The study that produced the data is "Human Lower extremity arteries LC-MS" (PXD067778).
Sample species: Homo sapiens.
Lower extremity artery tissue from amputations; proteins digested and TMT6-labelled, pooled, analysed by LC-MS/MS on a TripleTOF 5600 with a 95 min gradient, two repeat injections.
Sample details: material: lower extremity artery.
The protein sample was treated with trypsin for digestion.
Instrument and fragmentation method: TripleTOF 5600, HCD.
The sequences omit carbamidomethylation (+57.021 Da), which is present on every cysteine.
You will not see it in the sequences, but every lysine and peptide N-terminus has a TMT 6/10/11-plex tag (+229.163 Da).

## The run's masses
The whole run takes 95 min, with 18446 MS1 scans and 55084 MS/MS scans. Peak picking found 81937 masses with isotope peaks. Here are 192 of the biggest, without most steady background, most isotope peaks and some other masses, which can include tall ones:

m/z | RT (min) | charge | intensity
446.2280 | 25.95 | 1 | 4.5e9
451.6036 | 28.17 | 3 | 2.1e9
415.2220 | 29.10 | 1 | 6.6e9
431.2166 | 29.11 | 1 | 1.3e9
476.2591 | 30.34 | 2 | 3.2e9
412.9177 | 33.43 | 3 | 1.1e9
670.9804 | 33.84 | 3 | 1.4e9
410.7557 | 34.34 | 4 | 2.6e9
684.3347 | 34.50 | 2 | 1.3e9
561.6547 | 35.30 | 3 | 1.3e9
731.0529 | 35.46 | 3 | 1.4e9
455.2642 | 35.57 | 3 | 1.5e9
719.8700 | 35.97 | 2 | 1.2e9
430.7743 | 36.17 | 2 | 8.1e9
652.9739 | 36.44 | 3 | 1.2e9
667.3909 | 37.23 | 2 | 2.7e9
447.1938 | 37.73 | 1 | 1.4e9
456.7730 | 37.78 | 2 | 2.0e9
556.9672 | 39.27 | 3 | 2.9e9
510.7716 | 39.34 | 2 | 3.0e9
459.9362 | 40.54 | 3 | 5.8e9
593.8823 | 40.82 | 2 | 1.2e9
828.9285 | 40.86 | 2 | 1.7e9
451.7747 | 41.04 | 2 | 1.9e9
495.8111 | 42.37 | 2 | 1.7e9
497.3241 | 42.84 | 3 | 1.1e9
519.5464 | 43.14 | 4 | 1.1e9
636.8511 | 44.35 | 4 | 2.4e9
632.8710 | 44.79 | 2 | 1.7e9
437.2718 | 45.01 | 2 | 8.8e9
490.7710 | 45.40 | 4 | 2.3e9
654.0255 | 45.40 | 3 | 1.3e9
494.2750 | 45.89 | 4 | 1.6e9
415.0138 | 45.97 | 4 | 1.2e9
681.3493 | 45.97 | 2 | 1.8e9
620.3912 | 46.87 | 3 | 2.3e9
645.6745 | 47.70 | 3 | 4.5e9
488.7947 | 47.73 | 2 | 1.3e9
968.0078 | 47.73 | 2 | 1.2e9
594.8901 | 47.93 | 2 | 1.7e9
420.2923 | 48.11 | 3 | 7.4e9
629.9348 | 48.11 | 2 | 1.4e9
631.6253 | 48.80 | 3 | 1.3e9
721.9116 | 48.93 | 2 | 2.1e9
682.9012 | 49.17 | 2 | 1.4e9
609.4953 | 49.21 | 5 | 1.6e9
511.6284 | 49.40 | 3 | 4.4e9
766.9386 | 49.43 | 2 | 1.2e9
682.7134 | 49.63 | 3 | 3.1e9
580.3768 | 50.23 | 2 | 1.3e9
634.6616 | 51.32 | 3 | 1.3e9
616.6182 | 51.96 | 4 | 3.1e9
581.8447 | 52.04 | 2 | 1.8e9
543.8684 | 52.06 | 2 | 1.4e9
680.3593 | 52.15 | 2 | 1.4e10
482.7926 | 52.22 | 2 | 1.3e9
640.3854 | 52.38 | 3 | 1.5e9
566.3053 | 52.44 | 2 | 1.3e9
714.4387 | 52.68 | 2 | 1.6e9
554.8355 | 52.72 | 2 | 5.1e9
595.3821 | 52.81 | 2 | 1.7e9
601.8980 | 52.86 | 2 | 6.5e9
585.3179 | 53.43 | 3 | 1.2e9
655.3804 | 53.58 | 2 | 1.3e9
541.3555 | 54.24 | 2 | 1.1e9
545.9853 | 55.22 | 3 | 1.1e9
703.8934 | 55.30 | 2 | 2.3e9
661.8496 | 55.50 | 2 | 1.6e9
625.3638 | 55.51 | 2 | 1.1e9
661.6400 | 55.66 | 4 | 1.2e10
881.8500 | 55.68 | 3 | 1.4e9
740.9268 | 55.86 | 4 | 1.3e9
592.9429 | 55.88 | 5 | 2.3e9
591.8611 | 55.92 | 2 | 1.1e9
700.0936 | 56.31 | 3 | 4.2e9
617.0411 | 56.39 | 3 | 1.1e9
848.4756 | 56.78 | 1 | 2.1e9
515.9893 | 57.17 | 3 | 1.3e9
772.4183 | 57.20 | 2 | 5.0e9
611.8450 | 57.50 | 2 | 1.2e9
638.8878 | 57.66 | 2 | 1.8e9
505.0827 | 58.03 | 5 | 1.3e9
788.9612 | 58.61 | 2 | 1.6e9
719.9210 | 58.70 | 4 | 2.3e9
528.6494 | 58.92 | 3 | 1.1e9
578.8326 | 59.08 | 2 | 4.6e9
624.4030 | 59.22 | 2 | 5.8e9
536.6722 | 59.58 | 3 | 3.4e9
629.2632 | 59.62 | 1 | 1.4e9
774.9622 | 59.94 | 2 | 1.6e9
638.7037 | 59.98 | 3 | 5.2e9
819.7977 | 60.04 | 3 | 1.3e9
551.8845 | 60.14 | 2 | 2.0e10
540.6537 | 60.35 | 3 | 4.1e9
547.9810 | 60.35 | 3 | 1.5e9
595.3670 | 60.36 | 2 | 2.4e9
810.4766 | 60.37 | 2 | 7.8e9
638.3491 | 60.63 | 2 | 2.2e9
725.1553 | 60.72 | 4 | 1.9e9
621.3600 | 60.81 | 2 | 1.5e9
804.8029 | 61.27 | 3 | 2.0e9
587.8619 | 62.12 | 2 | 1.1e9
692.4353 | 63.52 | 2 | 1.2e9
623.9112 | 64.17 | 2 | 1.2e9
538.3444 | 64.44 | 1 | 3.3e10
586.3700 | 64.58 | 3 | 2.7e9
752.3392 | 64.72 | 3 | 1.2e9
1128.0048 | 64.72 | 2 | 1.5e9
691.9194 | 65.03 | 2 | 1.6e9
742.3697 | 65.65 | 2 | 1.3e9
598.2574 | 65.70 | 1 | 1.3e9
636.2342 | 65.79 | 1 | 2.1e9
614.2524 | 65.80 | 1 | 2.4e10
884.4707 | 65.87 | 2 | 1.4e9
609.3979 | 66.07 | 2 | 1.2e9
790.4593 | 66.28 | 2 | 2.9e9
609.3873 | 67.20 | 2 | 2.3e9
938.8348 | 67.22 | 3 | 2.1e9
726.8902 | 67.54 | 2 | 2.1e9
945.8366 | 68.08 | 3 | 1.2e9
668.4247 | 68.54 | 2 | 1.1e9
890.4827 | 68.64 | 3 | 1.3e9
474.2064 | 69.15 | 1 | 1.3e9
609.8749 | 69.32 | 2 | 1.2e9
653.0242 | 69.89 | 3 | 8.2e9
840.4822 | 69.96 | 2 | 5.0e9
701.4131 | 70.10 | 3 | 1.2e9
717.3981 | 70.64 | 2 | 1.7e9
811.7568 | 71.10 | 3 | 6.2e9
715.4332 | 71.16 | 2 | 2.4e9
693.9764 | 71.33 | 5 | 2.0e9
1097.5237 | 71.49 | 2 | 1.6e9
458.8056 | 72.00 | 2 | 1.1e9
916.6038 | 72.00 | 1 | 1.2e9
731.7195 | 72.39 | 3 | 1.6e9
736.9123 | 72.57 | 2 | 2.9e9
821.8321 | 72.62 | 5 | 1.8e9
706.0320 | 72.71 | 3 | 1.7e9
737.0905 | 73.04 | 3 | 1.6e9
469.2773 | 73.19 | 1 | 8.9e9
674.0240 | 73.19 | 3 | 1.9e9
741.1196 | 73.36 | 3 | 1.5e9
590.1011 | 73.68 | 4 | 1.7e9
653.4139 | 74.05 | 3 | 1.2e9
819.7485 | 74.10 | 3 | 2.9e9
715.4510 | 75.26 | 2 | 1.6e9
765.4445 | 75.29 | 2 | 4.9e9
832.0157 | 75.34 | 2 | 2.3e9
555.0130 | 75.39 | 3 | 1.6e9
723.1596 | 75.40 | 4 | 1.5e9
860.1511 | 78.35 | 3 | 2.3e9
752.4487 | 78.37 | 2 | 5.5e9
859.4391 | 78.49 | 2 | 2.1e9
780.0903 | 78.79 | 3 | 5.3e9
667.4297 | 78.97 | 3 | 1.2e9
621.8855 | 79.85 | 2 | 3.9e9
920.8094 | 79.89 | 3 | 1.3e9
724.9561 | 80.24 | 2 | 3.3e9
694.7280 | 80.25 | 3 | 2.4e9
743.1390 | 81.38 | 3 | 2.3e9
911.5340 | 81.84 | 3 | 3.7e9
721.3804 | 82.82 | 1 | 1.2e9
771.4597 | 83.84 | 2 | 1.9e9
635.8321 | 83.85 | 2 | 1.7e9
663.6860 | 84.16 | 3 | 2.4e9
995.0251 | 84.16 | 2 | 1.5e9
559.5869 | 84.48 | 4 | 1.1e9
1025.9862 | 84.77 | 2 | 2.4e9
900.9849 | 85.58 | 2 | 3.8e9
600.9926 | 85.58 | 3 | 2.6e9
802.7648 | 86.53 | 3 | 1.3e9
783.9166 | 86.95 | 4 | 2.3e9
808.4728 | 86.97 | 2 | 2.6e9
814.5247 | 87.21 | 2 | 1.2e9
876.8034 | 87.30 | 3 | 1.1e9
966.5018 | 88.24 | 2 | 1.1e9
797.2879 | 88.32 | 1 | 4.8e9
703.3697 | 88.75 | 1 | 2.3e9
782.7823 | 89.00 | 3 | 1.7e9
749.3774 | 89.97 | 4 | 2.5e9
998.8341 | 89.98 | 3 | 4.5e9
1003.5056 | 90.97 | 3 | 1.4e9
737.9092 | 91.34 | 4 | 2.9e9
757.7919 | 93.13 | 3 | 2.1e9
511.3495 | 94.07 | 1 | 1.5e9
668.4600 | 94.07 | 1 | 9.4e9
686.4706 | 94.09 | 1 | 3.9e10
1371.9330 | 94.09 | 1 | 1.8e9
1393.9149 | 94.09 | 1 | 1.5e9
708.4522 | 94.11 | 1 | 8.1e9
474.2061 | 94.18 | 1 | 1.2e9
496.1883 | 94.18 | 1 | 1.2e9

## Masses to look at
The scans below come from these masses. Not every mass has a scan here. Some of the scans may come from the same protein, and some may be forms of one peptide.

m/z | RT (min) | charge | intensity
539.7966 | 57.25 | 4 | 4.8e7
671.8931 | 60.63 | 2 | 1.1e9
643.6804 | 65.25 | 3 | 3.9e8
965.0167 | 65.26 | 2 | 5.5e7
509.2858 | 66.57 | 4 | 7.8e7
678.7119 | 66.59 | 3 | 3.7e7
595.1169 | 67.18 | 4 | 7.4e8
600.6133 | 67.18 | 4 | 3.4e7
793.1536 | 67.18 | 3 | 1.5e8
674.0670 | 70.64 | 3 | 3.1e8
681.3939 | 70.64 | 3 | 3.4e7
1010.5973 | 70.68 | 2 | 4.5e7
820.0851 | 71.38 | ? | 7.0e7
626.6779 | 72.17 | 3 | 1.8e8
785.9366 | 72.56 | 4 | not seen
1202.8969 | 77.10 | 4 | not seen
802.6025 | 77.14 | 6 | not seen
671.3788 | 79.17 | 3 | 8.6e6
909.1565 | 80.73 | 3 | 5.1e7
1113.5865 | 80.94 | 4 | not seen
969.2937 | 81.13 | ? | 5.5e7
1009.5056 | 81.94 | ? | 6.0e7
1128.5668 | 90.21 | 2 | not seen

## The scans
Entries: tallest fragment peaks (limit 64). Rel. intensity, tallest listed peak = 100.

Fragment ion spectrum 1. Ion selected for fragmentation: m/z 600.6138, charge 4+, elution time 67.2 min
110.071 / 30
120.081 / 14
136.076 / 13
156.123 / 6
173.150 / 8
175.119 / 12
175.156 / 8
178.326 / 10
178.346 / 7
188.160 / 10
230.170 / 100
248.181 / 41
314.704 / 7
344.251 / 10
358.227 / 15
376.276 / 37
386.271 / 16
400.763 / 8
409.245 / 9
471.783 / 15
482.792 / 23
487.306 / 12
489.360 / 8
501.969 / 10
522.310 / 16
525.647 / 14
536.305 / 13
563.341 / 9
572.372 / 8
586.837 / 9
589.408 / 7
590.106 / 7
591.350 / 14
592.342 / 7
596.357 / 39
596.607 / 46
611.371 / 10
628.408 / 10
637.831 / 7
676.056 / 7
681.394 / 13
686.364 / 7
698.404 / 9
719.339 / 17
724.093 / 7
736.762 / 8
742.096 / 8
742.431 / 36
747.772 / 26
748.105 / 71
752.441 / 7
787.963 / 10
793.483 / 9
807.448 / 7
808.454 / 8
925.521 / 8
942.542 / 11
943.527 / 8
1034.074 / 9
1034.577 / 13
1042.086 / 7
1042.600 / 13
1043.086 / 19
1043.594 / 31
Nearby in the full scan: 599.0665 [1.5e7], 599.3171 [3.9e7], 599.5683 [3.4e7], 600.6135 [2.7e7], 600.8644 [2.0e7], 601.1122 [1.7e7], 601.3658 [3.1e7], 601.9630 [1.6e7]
Putative IDs:
1. RIESLNEEIAFLKK + a sodium ion in place of a proton (+21.982 Da) (site open), probability 0.40
Fragment assignments: tag ion = 230.170, precursor-NH3⁴⁺+i = 596.607, precursor-NH3⁴⁺ = 596.357, y1 = 376.276, b1 = 386.271, b6²⁺ = 471.783, y11³⁺ = 591.350, imm F = 120.081, b7²⁺ = 536.305, b3-NH3 = 611.371, b4-NH3 = 698.404, b3²⁺ = 314.704, y6²⁺ = 589.408

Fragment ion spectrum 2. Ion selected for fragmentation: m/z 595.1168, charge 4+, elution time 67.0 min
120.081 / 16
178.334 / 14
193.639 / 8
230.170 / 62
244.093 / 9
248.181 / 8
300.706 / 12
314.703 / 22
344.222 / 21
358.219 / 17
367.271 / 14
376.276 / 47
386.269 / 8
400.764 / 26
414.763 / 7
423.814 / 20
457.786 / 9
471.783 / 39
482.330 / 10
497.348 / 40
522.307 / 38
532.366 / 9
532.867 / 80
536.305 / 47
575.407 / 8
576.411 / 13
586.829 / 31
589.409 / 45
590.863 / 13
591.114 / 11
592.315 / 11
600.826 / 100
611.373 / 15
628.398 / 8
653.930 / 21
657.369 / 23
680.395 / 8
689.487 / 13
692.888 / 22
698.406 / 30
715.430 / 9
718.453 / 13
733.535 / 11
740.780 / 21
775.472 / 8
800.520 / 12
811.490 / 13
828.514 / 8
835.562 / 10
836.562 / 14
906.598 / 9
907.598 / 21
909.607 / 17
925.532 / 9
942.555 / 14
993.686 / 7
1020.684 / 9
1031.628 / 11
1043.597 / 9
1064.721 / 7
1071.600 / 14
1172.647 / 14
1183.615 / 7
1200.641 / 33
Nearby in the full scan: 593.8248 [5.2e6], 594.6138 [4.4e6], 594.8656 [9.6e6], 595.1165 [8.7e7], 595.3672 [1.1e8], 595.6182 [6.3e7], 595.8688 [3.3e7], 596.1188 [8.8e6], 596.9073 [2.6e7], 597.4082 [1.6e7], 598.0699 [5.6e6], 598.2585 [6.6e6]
Putative IDs:
1. RIESLNEEIAFLKK, probability 0.99
Fragment assignments: b8²⁺ = 600.826, y5²⁺ = 532.867, tag ion = 230.170, b7²⁺ = 536.305, y1 = 376.276, y6²⁺ = 589.409, y4²⁺ = 497.348, b6²⁺ = 471.783, b8 = 1200.641, b4-NH3 = 698.406, b9²⁺ = 657.369, b3²⁺ = 314.703, b10²⁺ = 692.888, y7²⁺ = 653.930, y3²⁺ = 423.814, b4²⁺ = 358.219, imm F = 120.081, b3-NH3 = 611.373, b7 = 1071.600, y2²⁺ = 367.271, a8 = 1172.647, b6 = 942.555, precursor-NH3⁴⁺ = 590.863, y8²⁺ = 718.453, b5-NH3 = 811.490, a5 = 800.520, precursor-NH3⁴⁺+i = 591.114, y2 = 733.535, b8-NH3²⁺ = 592.315, b2-NH3 = 482.330, int(NE) = 244.093, b4 = 715.430, b6-NH3 = 925.532, b1²⁺ = 193.639, b5 = 828.514, b1 = 386.269, b3 = 628.398, y9²⁺ = 775.472, b5²⁺ = 414.763, y4 = 993.686, y5 = 1064.721, b8-NH3 = 1183.615

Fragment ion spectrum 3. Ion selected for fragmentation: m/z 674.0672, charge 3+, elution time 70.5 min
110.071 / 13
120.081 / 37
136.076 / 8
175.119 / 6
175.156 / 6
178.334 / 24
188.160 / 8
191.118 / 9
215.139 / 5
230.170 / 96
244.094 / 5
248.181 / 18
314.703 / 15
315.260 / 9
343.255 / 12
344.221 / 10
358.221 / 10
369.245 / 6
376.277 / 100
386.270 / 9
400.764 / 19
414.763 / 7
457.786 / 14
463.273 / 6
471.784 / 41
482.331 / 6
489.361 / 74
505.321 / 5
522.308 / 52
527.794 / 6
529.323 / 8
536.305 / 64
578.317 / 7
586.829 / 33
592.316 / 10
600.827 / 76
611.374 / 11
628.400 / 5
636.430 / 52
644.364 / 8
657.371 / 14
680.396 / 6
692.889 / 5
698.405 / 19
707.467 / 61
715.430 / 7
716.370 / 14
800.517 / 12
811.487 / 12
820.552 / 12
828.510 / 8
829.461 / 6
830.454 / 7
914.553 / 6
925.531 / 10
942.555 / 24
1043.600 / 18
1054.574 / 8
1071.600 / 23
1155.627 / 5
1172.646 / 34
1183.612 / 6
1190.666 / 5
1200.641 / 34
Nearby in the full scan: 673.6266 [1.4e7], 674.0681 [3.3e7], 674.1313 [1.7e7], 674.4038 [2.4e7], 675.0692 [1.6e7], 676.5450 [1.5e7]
Against scan 2, the neutral mass is about 357.26 Da lighter. The peaks in common include that scan's b6²⁺, b7, b7²⁺, b8, b8²⁺, b9²⁺, b10²⁺ and y1. Moved by the same mass: that scan's y4 to 636.430 (y3 here), y5 to 707.467 (y4 here).
Putative IDs:
1. RIESLNEEIAFLK, probability 0.99
Fragment assignments: y1 = 376.277, tag ion = 230.170, b8²⁺ = 600.827, y2 = 489.361, b7²⁺ = 536.305, y4 = 707.467, y3 = 636.430, b6²⁺ = 471.784, imm F = 120.081, a8 = 1172.646, b8 = 1200.641, b6 = 942.555, b7 = 1071.600, b4-NH3 = 698.405, b3²⁺ = 314.703, b9²⁺ = 657.371, y5 = 820.552, b5-NH3 = 811.487, a5 = 800.517, b3-NH3 = 611.374, b4²⁺ = 358.221, b8-NH3²⁺ = 592.316, b6-NH3 = 925.531, b1 = 386.270, b5 = 828.510, b7-NH3 = 1054.574, b4 = 715.430, b5²⁺ = 414.763, b8-NH3 = 1183.612, b2-NH3 = 482.331, b7-NH3²⁺ = 527.794, b6-NH3²⁺ = 463.273, int(NE) = 244.094, b10²⁺ = 692.889, b3 = 628.400

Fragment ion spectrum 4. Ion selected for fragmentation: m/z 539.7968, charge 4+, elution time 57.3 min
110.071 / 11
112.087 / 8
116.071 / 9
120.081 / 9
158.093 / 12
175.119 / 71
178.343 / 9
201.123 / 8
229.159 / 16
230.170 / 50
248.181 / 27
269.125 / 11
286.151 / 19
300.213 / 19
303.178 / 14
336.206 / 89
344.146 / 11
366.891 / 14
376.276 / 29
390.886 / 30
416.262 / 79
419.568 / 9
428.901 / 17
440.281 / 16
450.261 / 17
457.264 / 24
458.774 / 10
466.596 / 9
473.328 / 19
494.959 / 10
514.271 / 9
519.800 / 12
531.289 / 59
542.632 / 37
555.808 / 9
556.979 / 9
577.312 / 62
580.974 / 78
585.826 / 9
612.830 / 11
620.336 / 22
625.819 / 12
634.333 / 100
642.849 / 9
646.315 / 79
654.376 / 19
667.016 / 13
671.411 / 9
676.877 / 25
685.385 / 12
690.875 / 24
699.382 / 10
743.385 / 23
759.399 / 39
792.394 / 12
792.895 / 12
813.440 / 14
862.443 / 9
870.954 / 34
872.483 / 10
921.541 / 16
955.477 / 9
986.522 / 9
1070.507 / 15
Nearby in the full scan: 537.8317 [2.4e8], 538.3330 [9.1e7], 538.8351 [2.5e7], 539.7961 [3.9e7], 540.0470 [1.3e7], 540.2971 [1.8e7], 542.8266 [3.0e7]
Putative IDs:
1. ARVDVERDNLLDDLQR, probability 0.99
Fragment assignments: b9-NH3²⁺ = 634.333, b4²⁺ = 336.206, y5 = 646.315, y3 = 416.262, b13³⁺ = 580.974, y1 = 175.119, b8-NH3²⁺ = 577.312, y4 = 531.289, tag ion = 230.170, y6 = 759.399, b12³⁺ = 542.632, b13²⁺ = 870.954, b8³⁺ = 390.886, b10-NH3²⁺ = 690.875, y12²⁺ = 743.385, b4-NH3 = 654.376, y2-NH3 = 286.151, b9³⁺ = 428.901, b6²⁺ = 450.261, b2²⁺ = 229.159, b2-NH3 = 440.281, b12²⁺ = 813.440, y2 = 303.178, y1-NH3 = 158.093, b7-NH3²⁺ = 519.800, y13-NH3²⁺+i = 792.895, y13-NH3²⁺ = 792.394, int(DVE) = 344.146, b10²⁺ = 699.382, y7 = 872.483, b8²⁺ = 585.826, b4 = 671.411, b13-NH3²⁺ = 862.443, y8 = 986.522, b9²⁺ = 642.849, b10³⁺ = 466.596, imm R-NH3 = 112.087

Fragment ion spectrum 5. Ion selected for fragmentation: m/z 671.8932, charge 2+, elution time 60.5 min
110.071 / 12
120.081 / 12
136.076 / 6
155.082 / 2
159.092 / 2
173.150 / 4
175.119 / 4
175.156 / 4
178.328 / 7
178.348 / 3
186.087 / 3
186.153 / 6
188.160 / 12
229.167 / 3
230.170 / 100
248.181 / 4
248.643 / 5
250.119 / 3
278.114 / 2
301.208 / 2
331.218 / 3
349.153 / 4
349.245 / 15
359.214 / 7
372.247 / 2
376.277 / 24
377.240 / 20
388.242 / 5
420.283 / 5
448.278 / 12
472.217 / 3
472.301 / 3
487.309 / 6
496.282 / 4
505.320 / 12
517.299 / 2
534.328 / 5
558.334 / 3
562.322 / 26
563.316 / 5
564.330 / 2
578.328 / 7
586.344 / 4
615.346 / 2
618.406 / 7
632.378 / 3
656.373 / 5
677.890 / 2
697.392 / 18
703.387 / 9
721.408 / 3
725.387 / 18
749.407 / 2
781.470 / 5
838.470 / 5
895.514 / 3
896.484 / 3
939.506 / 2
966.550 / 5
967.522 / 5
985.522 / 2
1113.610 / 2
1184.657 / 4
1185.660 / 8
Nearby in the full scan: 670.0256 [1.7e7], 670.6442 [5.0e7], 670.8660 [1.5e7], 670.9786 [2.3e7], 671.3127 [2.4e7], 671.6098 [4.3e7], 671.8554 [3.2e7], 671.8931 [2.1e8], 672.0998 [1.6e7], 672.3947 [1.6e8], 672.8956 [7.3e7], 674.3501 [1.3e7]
Putative IDs:
1. FANYIEK, probability 0.99
Fragment assignments: tag ion = 230.170, b3 = 562.322, y1 = 376.277, b1 = 377.240, b4 = 725.387, a4 = 697.392, a1 = 349.245, y2 = 505.320, imm F = 120.081, b2 = 448.278, y3 = 618.406, imm Y = 136.076, y2-H2O = 487.309, a3 = 534.328, b6 = 967.522, y6 = 966.550, y4 = 781.470, b5 = 838.470, a2 = 420.283, int(ANY) = 349.153, y5 = 895.514

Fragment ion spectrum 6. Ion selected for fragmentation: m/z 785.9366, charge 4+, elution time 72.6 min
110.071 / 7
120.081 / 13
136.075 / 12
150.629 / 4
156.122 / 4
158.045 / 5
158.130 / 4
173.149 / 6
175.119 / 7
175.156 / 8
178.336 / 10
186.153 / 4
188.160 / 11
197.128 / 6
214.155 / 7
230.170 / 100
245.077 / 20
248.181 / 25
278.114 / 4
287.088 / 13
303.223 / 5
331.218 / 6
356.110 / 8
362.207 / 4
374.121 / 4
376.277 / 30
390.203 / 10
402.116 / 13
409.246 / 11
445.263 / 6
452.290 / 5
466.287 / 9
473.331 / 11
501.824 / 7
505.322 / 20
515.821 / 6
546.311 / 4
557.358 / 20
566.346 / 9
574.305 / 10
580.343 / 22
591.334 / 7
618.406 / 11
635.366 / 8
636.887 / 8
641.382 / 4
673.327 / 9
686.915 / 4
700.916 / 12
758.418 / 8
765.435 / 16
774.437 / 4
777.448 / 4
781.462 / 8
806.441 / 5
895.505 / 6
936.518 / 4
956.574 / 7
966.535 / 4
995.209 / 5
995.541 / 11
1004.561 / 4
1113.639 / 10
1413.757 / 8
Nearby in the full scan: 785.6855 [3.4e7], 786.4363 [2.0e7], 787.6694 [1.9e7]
Compared with scan 5, the neutral mass is about 1797.95 Da heavier. The peaks in common include that scan's y1, y2, y3, y4 and y5.
Putative IDs:
1. TNEKVELQELNDRFANYIEK, probability 0.99
Fragment assignments: tag ion = 230.170, y1 = 376.277, b6²⁺ = 580.343, y2 = 505.322, b9²⁺ = 765.435, imm F = 120.081, imm Y = 136.075, b8²⁺ = 700.916, y3 = 618.406, b3 = 574.305, b4²⁺ = 466.287, y8²⁺ = 635.366, y4 = 781.462, b7²⁺ = 636.887, b5²⁺ = 515.821, b1 = 331.218, y5 = 895.505, b2 = 445.263, y11²⁺ = 806.441, a1 = 303.223, a3 = 546.311, b12²⁺ = 936.518

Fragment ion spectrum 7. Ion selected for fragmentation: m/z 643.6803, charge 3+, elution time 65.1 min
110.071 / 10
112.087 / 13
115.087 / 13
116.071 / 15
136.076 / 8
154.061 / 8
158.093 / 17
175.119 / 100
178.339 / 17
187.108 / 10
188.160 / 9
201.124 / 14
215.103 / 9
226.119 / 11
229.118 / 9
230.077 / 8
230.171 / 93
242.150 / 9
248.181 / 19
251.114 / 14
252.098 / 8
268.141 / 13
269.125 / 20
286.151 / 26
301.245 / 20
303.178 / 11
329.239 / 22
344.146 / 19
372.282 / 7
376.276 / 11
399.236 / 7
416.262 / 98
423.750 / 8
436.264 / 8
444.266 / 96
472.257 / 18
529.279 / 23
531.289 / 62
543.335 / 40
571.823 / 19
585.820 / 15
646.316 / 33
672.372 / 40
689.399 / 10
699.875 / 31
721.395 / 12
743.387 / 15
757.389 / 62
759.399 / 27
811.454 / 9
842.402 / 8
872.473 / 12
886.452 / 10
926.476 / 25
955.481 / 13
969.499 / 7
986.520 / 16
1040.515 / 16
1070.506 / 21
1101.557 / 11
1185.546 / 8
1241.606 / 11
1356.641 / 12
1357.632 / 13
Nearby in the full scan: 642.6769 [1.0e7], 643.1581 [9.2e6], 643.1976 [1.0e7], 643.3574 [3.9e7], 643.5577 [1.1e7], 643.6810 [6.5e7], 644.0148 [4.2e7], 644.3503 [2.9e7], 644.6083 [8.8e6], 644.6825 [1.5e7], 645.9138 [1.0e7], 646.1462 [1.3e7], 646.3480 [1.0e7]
Relative to scan 4, the neutral mass is about 227.14 Da lighter. Recurring here: that scan's y1, y2, y3, y4, y5, y6, y8 and y12²⁺. Shifted by that mass, divided by the ion's charge: scan 4's b4 to 444.266 (b2 here), b8²⁺ to 472.257 (b6²⁺ here), b9²⁺ to 529.279 (b7²⁺ here), b10²⁺ to 585.820 (b8²⁺ here), b12²⁺ to 699.875 (b10²⁺ here).
Putative IDs:
1. VDVERDNLLDDLQR, probability 0.99
Fragment assignments: y1 = 175.119, y3 = 416.262, b2 = 444.266, tag ion = 230.171, b11²⁺ = 757.389, y4 = 531.289, b4 = 672.372, b3 = 543.335, y5 = 646.316, b10²⁺ = 699.875, y6 = 759.399, y2-NH3 = 286.151, b6-NH3 = 926.476, b7²⁺ = 529.279, b1 = 329.239, a1 = 301.245, int(DVE) = 344.146, b6²⁺ = 472.257, y1-NH3 = 158.093, y8 = 986.520, b7-NH3 = 1040.515, y12²⁺ = 743.387, b8²⁺ = 585.820, int(VE-CO) = 201.124, imm R-NH3 = 112.087, y9 = 1101.557, y2 = 303.178, int(DV-CO) = 187.108, int(DV) = 215.103, int(LQ) = 242.150, int(VE) = 229.118, b5-NH3 = 811.454, int(DN) = 230.077, y8-NH3 = 969.499, y3-NH3 = 399.236

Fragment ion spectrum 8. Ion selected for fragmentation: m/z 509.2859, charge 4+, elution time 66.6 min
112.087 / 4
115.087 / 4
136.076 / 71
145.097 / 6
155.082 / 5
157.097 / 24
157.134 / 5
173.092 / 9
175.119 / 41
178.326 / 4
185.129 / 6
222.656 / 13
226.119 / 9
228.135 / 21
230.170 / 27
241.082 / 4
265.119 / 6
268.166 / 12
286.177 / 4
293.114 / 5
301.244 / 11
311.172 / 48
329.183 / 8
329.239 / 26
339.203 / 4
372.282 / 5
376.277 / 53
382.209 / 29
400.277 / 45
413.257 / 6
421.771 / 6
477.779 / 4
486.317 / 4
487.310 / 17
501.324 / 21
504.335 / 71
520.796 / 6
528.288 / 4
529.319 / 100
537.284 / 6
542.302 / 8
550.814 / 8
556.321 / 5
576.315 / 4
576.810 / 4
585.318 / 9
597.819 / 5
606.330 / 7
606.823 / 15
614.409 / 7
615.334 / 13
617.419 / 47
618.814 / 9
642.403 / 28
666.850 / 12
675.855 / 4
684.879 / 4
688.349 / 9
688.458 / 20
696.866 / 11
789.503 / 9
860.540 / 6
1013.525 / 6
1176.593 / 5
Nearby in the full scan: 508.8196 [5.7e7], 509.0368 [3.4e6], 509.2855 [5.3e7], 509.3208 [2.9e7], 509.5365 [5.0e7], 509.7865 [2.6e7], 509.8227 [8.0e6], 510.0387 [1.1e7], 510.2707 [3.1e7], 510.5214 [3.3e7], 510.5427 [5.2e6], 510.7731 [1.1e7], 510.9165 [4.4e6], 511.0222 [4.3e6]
Putative IDs:
1. VAELYEEELRELRR, probability 0.99
Fragment assignments: b3 = 529.319, imm Y = 136.076, b2 = 400.277, y1 = 175.119, b4 = 642.403, tag ion = 230.170, b1 = 329.239, a3 = 501.324, y9-NH3²⁺ = 606.823, y9²⁺ = 615.334, y3²⁺ = 222.656, y10²⁺ = 696.866, a1 = 301.244, y10-NH3²⁺ = 688.349, y8²⁺ = 550.814, y8-NH3²⁺ = 542.302, a4 = 614.409, y9-H2O²⁺ = 606.330, y6²⁺ = 421.771, int(YE-CO) = 265.119, y6-NH3²⁺ = 413.257, a2 = 372.282, y4-NH3 = 556.321, int(YE) = 293.114, y7-NH3²⁺ = 477.779, imm R-NH3 = 112.087

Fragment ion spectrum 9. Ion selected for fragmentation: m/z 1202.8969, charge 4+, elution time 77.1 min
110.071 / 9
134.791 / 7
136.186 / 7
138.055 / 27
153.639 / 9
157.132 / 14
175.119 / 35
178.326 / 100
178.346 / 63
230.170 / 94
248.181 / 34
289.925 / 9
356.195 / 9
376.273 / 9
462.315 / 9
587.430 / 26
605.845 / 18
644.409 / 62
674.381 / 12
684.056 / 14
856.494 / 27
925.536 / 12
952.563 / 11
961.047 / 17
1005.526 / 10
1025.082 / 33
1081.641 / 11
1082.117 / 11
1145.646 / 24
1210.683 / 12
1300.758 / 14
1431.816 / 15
Putative IDs:
1. KVHEEEIRELQAQLQEQQVQVEMDMSKPDLTAALR isolated at M+1, probability 0.60
2. KVHEEEIRELQAQLQEQQVQ[Deamidated]VEMDMSKPDLTAALR, probability 0.10
3. KVHEEEIRELQAQLQEQQ[Deamidated]VQVEMDMSKPDLTAALR, probability 0.10
4. KVHEEEIRELQAQLQEQ[Deamidated]QVQVEMDMSKPDLTAALR, probability 0.10
A deamidated peptide is hard to tell from a heavier isotope of the unmodified one.
Fragment assignments (top candidate): tag ion = 230.170, y6 = 644.409, y1 = 175.119, b13²⁺ = 1025.082, y8 = 856.494, b1 = 587.430, b15²⁺ = 1145.646, b6²⁺ = 605.845, b12²⁺ = 961.047, y11 = 1431.816, y10 = 1300.758, b6 = 1210.683, b11²⁺ = 925.536, b5 = 1081.641, int(QQV) = 356.195, imm H = 110.071

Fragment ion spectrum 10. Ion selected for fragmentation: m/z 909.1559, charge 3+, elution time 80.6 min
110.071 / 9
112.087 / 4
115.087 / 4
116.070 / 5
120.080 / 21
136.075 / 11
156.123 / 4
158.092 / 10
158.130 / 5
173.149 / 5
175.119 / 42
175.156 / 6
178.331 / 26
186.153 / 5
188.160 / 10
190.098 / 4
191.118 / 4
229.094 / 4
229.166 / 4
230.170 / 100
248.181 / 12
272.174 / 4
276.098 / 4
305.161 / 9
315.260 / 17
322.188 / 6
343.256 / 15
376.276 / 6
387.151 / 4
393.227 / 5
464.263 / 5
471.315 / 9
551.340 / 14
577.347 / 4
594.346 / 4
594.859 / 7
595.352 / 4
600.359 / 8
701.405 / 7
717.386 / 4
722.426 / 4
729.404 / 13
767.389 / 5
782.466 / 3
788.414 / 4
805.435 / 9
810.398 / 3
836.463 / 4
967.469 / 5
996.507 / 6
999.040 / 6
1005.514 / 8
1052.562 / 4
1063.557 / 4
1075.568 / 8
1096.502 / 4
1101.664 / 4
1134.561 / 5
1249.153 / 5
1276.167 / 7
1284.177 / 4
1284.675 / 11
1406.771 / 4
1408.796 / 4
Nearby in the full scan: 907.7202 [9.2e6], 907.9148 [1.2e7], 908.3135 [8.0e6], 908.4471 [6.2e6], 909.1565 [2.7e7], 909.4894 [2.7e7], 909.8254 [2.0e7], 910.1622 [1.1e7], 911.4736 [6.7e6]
Putative IDs:
1. LQEEIQLKEEAENNLAAFR plus a sodium ion in place of a proton (+21.982 Da), site not determined, probability 0.90
Fragment assignments: tag ion = 230.170, y1 = 175.119, imm F = 120.080, a1 = 315.260, b1 = 343.256, b4 = 729.404, y1-NH3 = 158.092, b2 = 471.315, y2-NH3 = 305.161, y7 = 805.435, y9 = 1005.514, b3 = 600.359, a4 = 701.405, b18²⁺ = 1276.167, y15²⁺ = 999.040, y2 = 322.188, y10 = 1134.561, y4 = 464.263, y3 = 393.227, y7-NH3 = 788.414, imm R-NH3 = 112.087, y16²⁺ = 1063.557, int(QEE) = 387.151, y5 = 577.347

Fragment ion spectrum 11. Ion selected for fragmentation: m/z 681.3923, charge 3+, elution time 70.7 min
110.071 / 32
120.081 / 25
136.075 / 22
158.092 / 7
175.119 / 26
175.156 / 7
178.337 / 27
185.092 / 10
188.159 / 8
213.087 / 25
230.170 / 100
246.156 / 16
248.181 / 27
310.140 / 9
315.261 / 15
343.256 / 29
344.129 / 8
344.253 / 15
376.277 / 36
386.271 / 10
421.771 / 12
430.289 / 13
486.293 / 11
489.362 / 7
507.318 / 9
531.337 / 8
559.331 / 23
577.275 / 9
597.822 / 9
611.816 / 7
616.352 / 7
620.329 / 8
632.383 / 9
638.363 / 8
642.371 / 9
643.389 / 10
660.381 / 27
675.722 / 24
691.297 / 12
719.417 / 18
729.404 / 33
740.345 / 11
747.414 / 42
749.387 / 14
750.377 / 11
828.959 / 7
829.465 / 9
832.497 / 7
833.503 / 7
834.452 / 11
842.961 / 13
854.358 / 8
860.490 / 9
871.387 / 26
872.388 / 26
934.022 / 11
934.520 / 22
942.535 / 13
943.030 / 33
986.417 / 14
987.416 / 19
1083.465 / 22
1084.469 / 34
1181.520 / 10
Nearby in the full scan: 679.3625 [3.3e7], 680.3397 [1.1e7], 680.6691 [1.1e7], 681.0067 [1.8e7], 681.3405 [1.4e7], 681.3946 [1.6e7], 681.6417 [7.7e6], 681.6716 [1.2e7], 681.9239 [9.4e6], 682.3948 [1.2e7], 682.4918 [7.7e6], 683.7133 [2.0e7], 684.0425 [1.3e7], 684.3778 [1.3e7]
Putative IDs:
1. RIESLNEEIAFLK, carrying a sodium ion in place of a proton (+21.982 Da) at an undetermined site, probability 0.30
Fragment assignments: tag ion = 230.170, y1 = 376.277, imm F = 120.081, precursor-NH3³⁺ = 675.722, y6²⁺ = 486.293, b1 = 386.271, y12²⁺+i = 829.465, y12²⁺ = 828.959, y2 = 489.362, b8²⁺ = 611.816

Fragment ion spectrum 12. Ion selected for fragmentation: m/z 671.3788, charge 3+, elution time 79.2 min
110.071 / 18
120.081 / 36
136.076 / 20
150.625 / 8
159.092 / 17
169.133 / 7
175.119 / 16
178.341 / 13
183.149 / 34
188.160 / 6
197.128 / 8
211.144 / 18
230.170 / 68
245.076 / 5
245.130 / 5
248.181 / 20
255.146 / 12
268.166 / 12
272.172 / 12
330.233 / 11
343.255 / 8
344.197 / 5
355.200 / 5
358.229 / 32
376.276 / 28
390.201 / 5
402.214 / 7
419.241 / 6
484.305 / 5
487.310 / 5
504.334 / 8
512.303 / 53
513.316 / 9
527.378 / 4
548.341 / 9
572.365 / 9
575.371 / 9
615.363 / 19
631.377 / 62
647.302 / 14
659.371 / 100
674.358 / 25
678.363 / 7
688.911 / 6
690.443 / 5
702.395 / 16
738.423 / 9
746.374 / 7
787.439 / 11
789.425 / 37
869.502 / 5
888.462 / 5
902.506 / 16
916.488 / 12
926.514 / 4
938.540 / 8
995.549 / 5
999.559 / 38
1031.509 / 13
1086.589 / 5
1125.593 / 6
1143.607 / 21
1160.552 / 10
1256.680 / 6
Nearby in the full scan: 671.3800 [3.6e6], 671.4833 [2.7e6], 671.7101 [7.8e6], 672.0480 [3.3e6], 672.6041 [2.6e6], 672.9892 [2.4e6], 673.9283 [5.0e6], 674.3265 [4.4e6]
Putative IDs:
1. GAPGFPLGSPLSSPVFPR, probability 0.99
Fragment assignments: b5 = 659.371, tag ion = 230.170, a5 = 631.377, b4 = 512.303, y9 = 999.559, y7 = 789.425, imm F = 120.081, int(PL-CO) = 183.149, b2 = 358.229, y11 = 1143.607, y5 = 615.363, int(PL) = 211.144, y8 = 902.506, y6 = 702.395, y1 = 175.119, int(PLG) = 268.166, y2 = 272.172, y2-NH3 = 255.146, a2 = 330.233, b6-H2O = 738.423, int(PV) = 197.128, y3-NH3 = 402.214, int(PV-CO) = 169.133, y11-H2O = 1125.593, y3 = 419.241, y12 = 1256.680, y10 = 1086.589, b9-H2O = 995.549, b7 = 869.502, a4 = 484.305, int(FP) = 245.130, int(PVF) = 344.197, int(PLGS) = 355.200, b8 = 926.514

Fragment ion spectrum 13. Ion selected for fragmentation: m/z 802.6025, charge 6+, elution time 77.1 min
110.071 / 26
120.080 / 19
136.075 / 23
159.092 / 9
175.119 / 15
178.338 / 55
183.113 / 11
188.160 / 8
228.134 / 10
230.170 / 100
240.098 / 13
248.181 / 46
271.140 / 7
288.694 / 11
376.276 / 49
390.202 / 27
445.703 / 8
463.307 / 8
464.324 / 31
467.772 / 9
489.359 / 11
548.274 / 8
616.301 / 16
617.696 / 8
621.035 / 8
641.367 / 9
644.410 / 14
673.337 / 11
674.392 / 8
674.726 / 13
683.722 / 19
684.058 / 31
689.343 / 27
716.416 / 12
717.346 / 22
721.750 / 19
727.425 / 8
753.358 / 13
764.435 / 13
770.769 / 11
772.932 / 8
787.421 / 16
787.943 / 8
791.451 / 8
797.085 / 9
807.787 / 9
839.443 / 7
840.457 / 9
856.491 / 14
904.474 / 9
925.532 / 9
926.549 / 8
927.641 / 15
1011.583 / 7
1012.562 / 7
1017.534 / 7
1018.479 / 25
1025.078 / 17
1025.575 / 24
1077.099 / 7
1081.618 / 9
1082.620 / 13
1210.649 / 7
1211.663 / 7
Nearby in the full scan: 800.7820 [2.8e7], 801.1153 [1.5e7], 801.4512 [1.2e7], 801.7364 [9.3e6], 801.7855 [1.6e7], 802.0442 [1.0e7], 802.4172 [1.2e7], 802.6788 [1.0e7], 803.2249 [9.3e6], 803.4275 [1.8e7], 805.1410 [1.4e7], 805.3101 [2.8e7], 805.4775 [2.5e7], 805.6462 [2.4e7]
Putative IDs:
1. KVHEEEIRELQAQLQEQQVQVEMDMSKPDLTAALR isolated at M+3, probability 0.75
2. KVHEEEIRELQAQLQ[Deamidated]EQQVQVEMDMSKPDLTAALR isolated at M+2, probability 0.05
A deamidated peptide is hard to tell from a heavier isotope of the unmodified one.
Fragment assignments (top candidate): tag ion = 230.170, b13³⁺+i = 684.058, imm H = 110.071, b13²⁺+i = 1025.575, b13³⁺ = 683.722, b13²⁺ = 1025.078, y1 = 175.119, y6 = 644.410, y8 = 856.491, y11²⁺ = 716.416, b11²⁺ = 925.532, y19³⁺ = 797.085, b14²⁺ = 1081.618, y13²⁺ = 839.443, y16²⁺ = 1017.534

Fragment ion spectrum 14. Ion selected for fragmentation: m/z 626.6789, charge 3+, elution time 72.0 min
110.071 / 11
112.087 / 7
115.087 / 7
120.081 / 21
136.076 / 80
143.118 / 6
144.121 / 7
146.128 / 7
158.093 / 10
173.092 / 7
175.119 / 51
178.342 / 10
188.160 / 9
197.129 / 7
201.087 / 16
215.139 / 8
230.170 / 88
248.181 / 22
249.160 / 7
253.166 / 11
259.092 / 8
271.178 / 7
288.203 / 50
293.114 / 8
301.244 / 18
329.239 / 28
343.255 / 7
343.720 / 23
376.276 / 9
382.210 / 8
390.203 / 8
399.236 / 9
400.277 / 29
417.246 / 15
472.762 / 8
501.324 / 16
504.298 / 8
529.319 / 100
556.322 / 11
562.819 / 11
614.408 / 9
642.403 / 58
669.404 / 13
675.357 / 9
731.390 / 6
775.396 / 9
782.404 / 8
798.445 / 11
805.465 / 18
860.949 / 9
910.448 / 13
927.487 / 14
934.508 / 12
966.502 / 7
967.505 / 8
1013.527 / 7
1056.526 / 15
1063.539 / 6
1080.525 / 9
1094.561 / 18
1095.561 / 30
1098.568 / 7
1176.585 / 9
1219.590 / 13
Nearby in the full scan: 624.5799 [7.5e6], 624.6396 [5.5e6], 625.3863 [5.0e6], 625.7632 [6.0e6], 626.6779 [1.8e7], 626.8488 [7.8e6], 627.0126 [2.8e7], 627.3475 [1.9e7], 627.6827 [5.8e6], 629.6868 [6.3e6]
Compared with scan 8, this peptide measures about 156.10 Da lighter. Recurring here: scan 8's b1, b2, b3, b4 and y1. Shifted by that mass, divided by the ion's charge: that scan's y6²⁺ to 343.720 (y5²⁺ here), y8²⁺ to 472.762 (y7²⁺ here).
Putative IDs:
1. VAELYEEELRELR, probability 0.99
Fragment assignments: b3 = 529.319, tag ion = 230.170, imm Y = 136.076, b4 = 642.403, y1 = 175.119, y2 = 288.203, b2 = 400.277, b1 = 329.239, y5²⁺ = 343.720, a1 = 301.244, b5 = 805.465, int(AE) = 201.087, a3 = 501.324, y8-NH3 = 1056.526, y3 = 417.246, y7-NH3 = 927.487, y9-NH3 = 1219.590, y5-NH3 = 669.404, b6 = 934.508, y6-NH3 = 798.445, y4-NH3 = 556.322, y1-NH3 = 158.093, a4 = 614.408, y3-H2O = 399.236, y10²⁺ = 675.357, y12²⁺ = 775.396, y7²⁺ = 472.762, int(YE) = 293.114, int(EE) = 259.092, imm R-NH3 = 112.087, int(AE-CO) = 173.092, y2-NH3 = 271.178, b10²⁺ = 731.390

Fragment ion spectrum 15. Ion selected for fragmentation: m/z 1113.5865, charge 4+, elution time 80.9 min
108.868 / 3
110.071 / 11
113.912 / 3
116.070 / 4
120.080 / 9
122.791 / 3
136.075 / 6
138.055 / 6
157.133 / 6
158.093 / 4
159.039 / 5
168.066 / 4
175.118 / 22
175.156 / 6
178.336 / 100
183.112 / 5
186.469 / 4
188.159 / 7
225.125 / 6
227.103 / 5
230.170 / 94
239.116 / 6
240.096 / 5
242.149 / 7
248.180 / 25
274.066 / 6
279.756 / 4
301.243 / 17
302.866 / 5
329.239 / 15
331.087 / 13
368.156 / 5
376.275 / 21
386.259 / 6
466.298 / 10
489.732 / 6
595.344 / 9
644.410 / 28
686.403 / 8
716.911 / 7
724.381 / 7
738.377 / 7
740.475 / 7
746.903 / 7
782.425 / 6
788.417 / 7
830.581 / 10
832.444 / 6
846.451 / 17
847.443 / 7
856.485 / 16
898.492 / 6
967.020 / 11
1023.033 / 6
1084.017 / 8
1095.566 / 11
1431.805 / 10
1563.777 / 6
Putative IDs:
1. VHEEEIRELQAQLQEQQVQVEMDMSKPDLTAALR isolated at M+1, probability 0.90
Fragment assignments: tag ion = 230.170, y6 = 644.410, y1 = 175.118, a1 = 301.243, b12²⁺ = 846.451, y8 = 856.485, b1 = 329.239, imm H = 110.071, b16²⁺ = 1095.566, b14²⁺ = 967.020, b2 = 466.298, y11 = 1431.805, b3 = 595.344, b4 = 724.381, b10-NH3²⁺ = 738.377, b10²⁺ = 746.903, b15-NH3²⁺ = 1023.033, b11²⁺ = 782.425, y1-NH3 = 158.093

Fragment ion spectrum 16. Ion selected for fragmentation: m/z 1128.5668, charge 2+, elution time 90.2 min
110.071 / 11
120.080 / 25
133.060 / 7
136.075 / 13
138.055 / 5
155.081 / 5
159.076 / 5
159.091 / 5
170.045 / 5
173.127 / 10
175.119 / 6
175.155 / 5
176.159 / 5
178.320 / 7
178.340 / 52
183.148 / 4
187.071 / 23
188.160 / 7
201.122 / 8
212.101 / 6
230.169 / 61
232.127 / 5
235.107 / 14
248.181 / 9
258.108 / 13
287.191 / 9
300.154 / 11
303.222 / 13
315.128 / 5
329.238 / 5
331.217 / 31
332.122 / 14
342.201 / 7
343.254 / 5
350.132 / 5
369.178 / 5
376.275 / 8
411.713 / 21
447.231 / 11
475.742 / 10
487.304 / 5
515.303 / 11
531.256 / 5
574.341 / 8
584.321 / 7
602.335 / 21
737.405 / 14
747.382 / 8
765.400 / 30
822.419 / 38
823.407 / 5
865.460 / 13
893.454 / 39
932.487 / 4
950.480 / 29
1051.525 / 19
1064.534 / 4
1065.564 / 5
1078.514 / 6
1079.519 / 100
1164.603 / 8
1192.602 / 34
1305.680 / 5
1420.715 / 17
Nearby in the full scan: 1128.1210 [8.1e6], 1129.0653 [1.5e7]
Putative IDs:
1. TPSSYGAGELLDFSLADAVN, probability 0.99
Fragment assignments: b9 = 1079.519, tag ion = 230.169, b7 = 893.454, b6 = 822.419, b10 = 1192.602, b1 = 331.217, b5 = 765.400, b8 = 950.480, imm F = 120.080, int(GE) = 187.071, b4 = 602.335, a9 = 1051.525, b12 = 1420.715, a5 = 737.405, int(DFS-H2O) = 332.122, int(FS) = 235.107, imm Y = 136.075, a7 = 865.460, a1 = 303.222, int(AGE) = 258.108, int(GEL) = 300.154, b3 = 515.303, int(SL-CO) = 173.127, b5-H2O = 747.382, int(SL) = 201.122, a4 = 574.341, a10 = 1164.603, b4-H2O = 584.321, int(LLD) = 342.201, y1 = 133.060, int(GAGE) = 315.128, a3 = 487.304, int(GE-CO) = 159.076, b11 = 1305.680, y2 = 232.127, int(DFS) = 350.132, y10 = 1064.534

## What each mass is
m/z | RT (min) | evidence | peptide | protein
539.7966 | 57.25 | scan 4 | ARVDVERDNLLDDLQR | DES
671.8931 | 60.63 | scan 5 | FANYIEK | DES
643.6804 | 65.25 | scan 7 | VDVERDNLLDDLQR | DES
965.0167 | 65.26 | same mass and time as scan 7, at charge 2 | VDVERDNLLDDLQR | DES
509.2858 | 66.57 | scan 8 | VAELYEEELRELRR | DES
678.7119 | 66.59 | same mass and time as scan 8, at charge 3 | VAELYEEELRELRR | DES
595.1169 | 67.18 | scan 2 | RIESLNEEIAFLKK | DES
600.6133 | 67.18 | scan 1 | RIESLNEEIAFLKK with a sodium ion in place of a proton (+21.982 Da); the site is not settled (only a guess) | DES, if the peptide is right
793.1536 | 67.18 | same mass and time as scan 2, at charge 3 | RIESLNEEIAFLKK | DES
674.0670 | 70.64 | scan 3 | RIESLNEEIAFLK | DES
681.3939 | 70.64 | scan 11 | RIESLNEEIAFLK plus a sodium ion in place of a proton (+21.982 Da), site not determined (only a guess) | DES, if the peptide is right
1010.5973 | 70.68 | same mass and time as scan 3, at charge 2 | RIESLNEEIAFLK | DES
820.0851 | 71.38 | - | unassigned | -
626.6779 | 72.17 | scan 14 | VAELYEEELRELR | DES
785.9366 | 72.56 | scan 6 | TNEKVELQELNDRFANYIEK | DES
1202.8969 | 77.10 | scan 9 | KVHEEEIRELQAQLQEQQVQVEMDMSKPDLTAALR isolated at M+1 (uncertain) | DES
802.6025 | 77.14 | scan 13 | KVHEEEIRELQAQLQEQQVQVEMDMSKPDLTAALR isolated at M+3 (uncertain) | DES
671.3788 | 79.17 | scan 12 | GAPGFPLGSPLSSPVFPR | DES
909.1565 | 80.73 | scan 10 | LQEEIQLKEEAENNLAAFR and a sodium ion in place of a proton (+21.982 Da), position not fixed by the fragments | DES
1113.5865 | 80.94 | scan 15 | VHEEEIRELQAQLQEQQVQVEMDMSKPDLTAALR isolated at M+1 | DES
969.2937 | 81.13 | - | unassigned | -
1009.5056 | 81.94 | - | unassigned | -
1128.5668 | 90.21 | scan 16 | TPSSYGAGELLDFSLADAVN | DES

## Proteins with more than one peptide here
- Scans 2, 3, 4, 5, 6, 7, 8, 9, 10, 12, 13, 14, 15 and 16: 13 peptides of Desmin (DES, P17661). These scans cover residues 20-37, 79-98, 106-125, 151-164, 174-189, 194-212 and 228-275 of its 470 residues. Scans 1 and 11 may belong here too.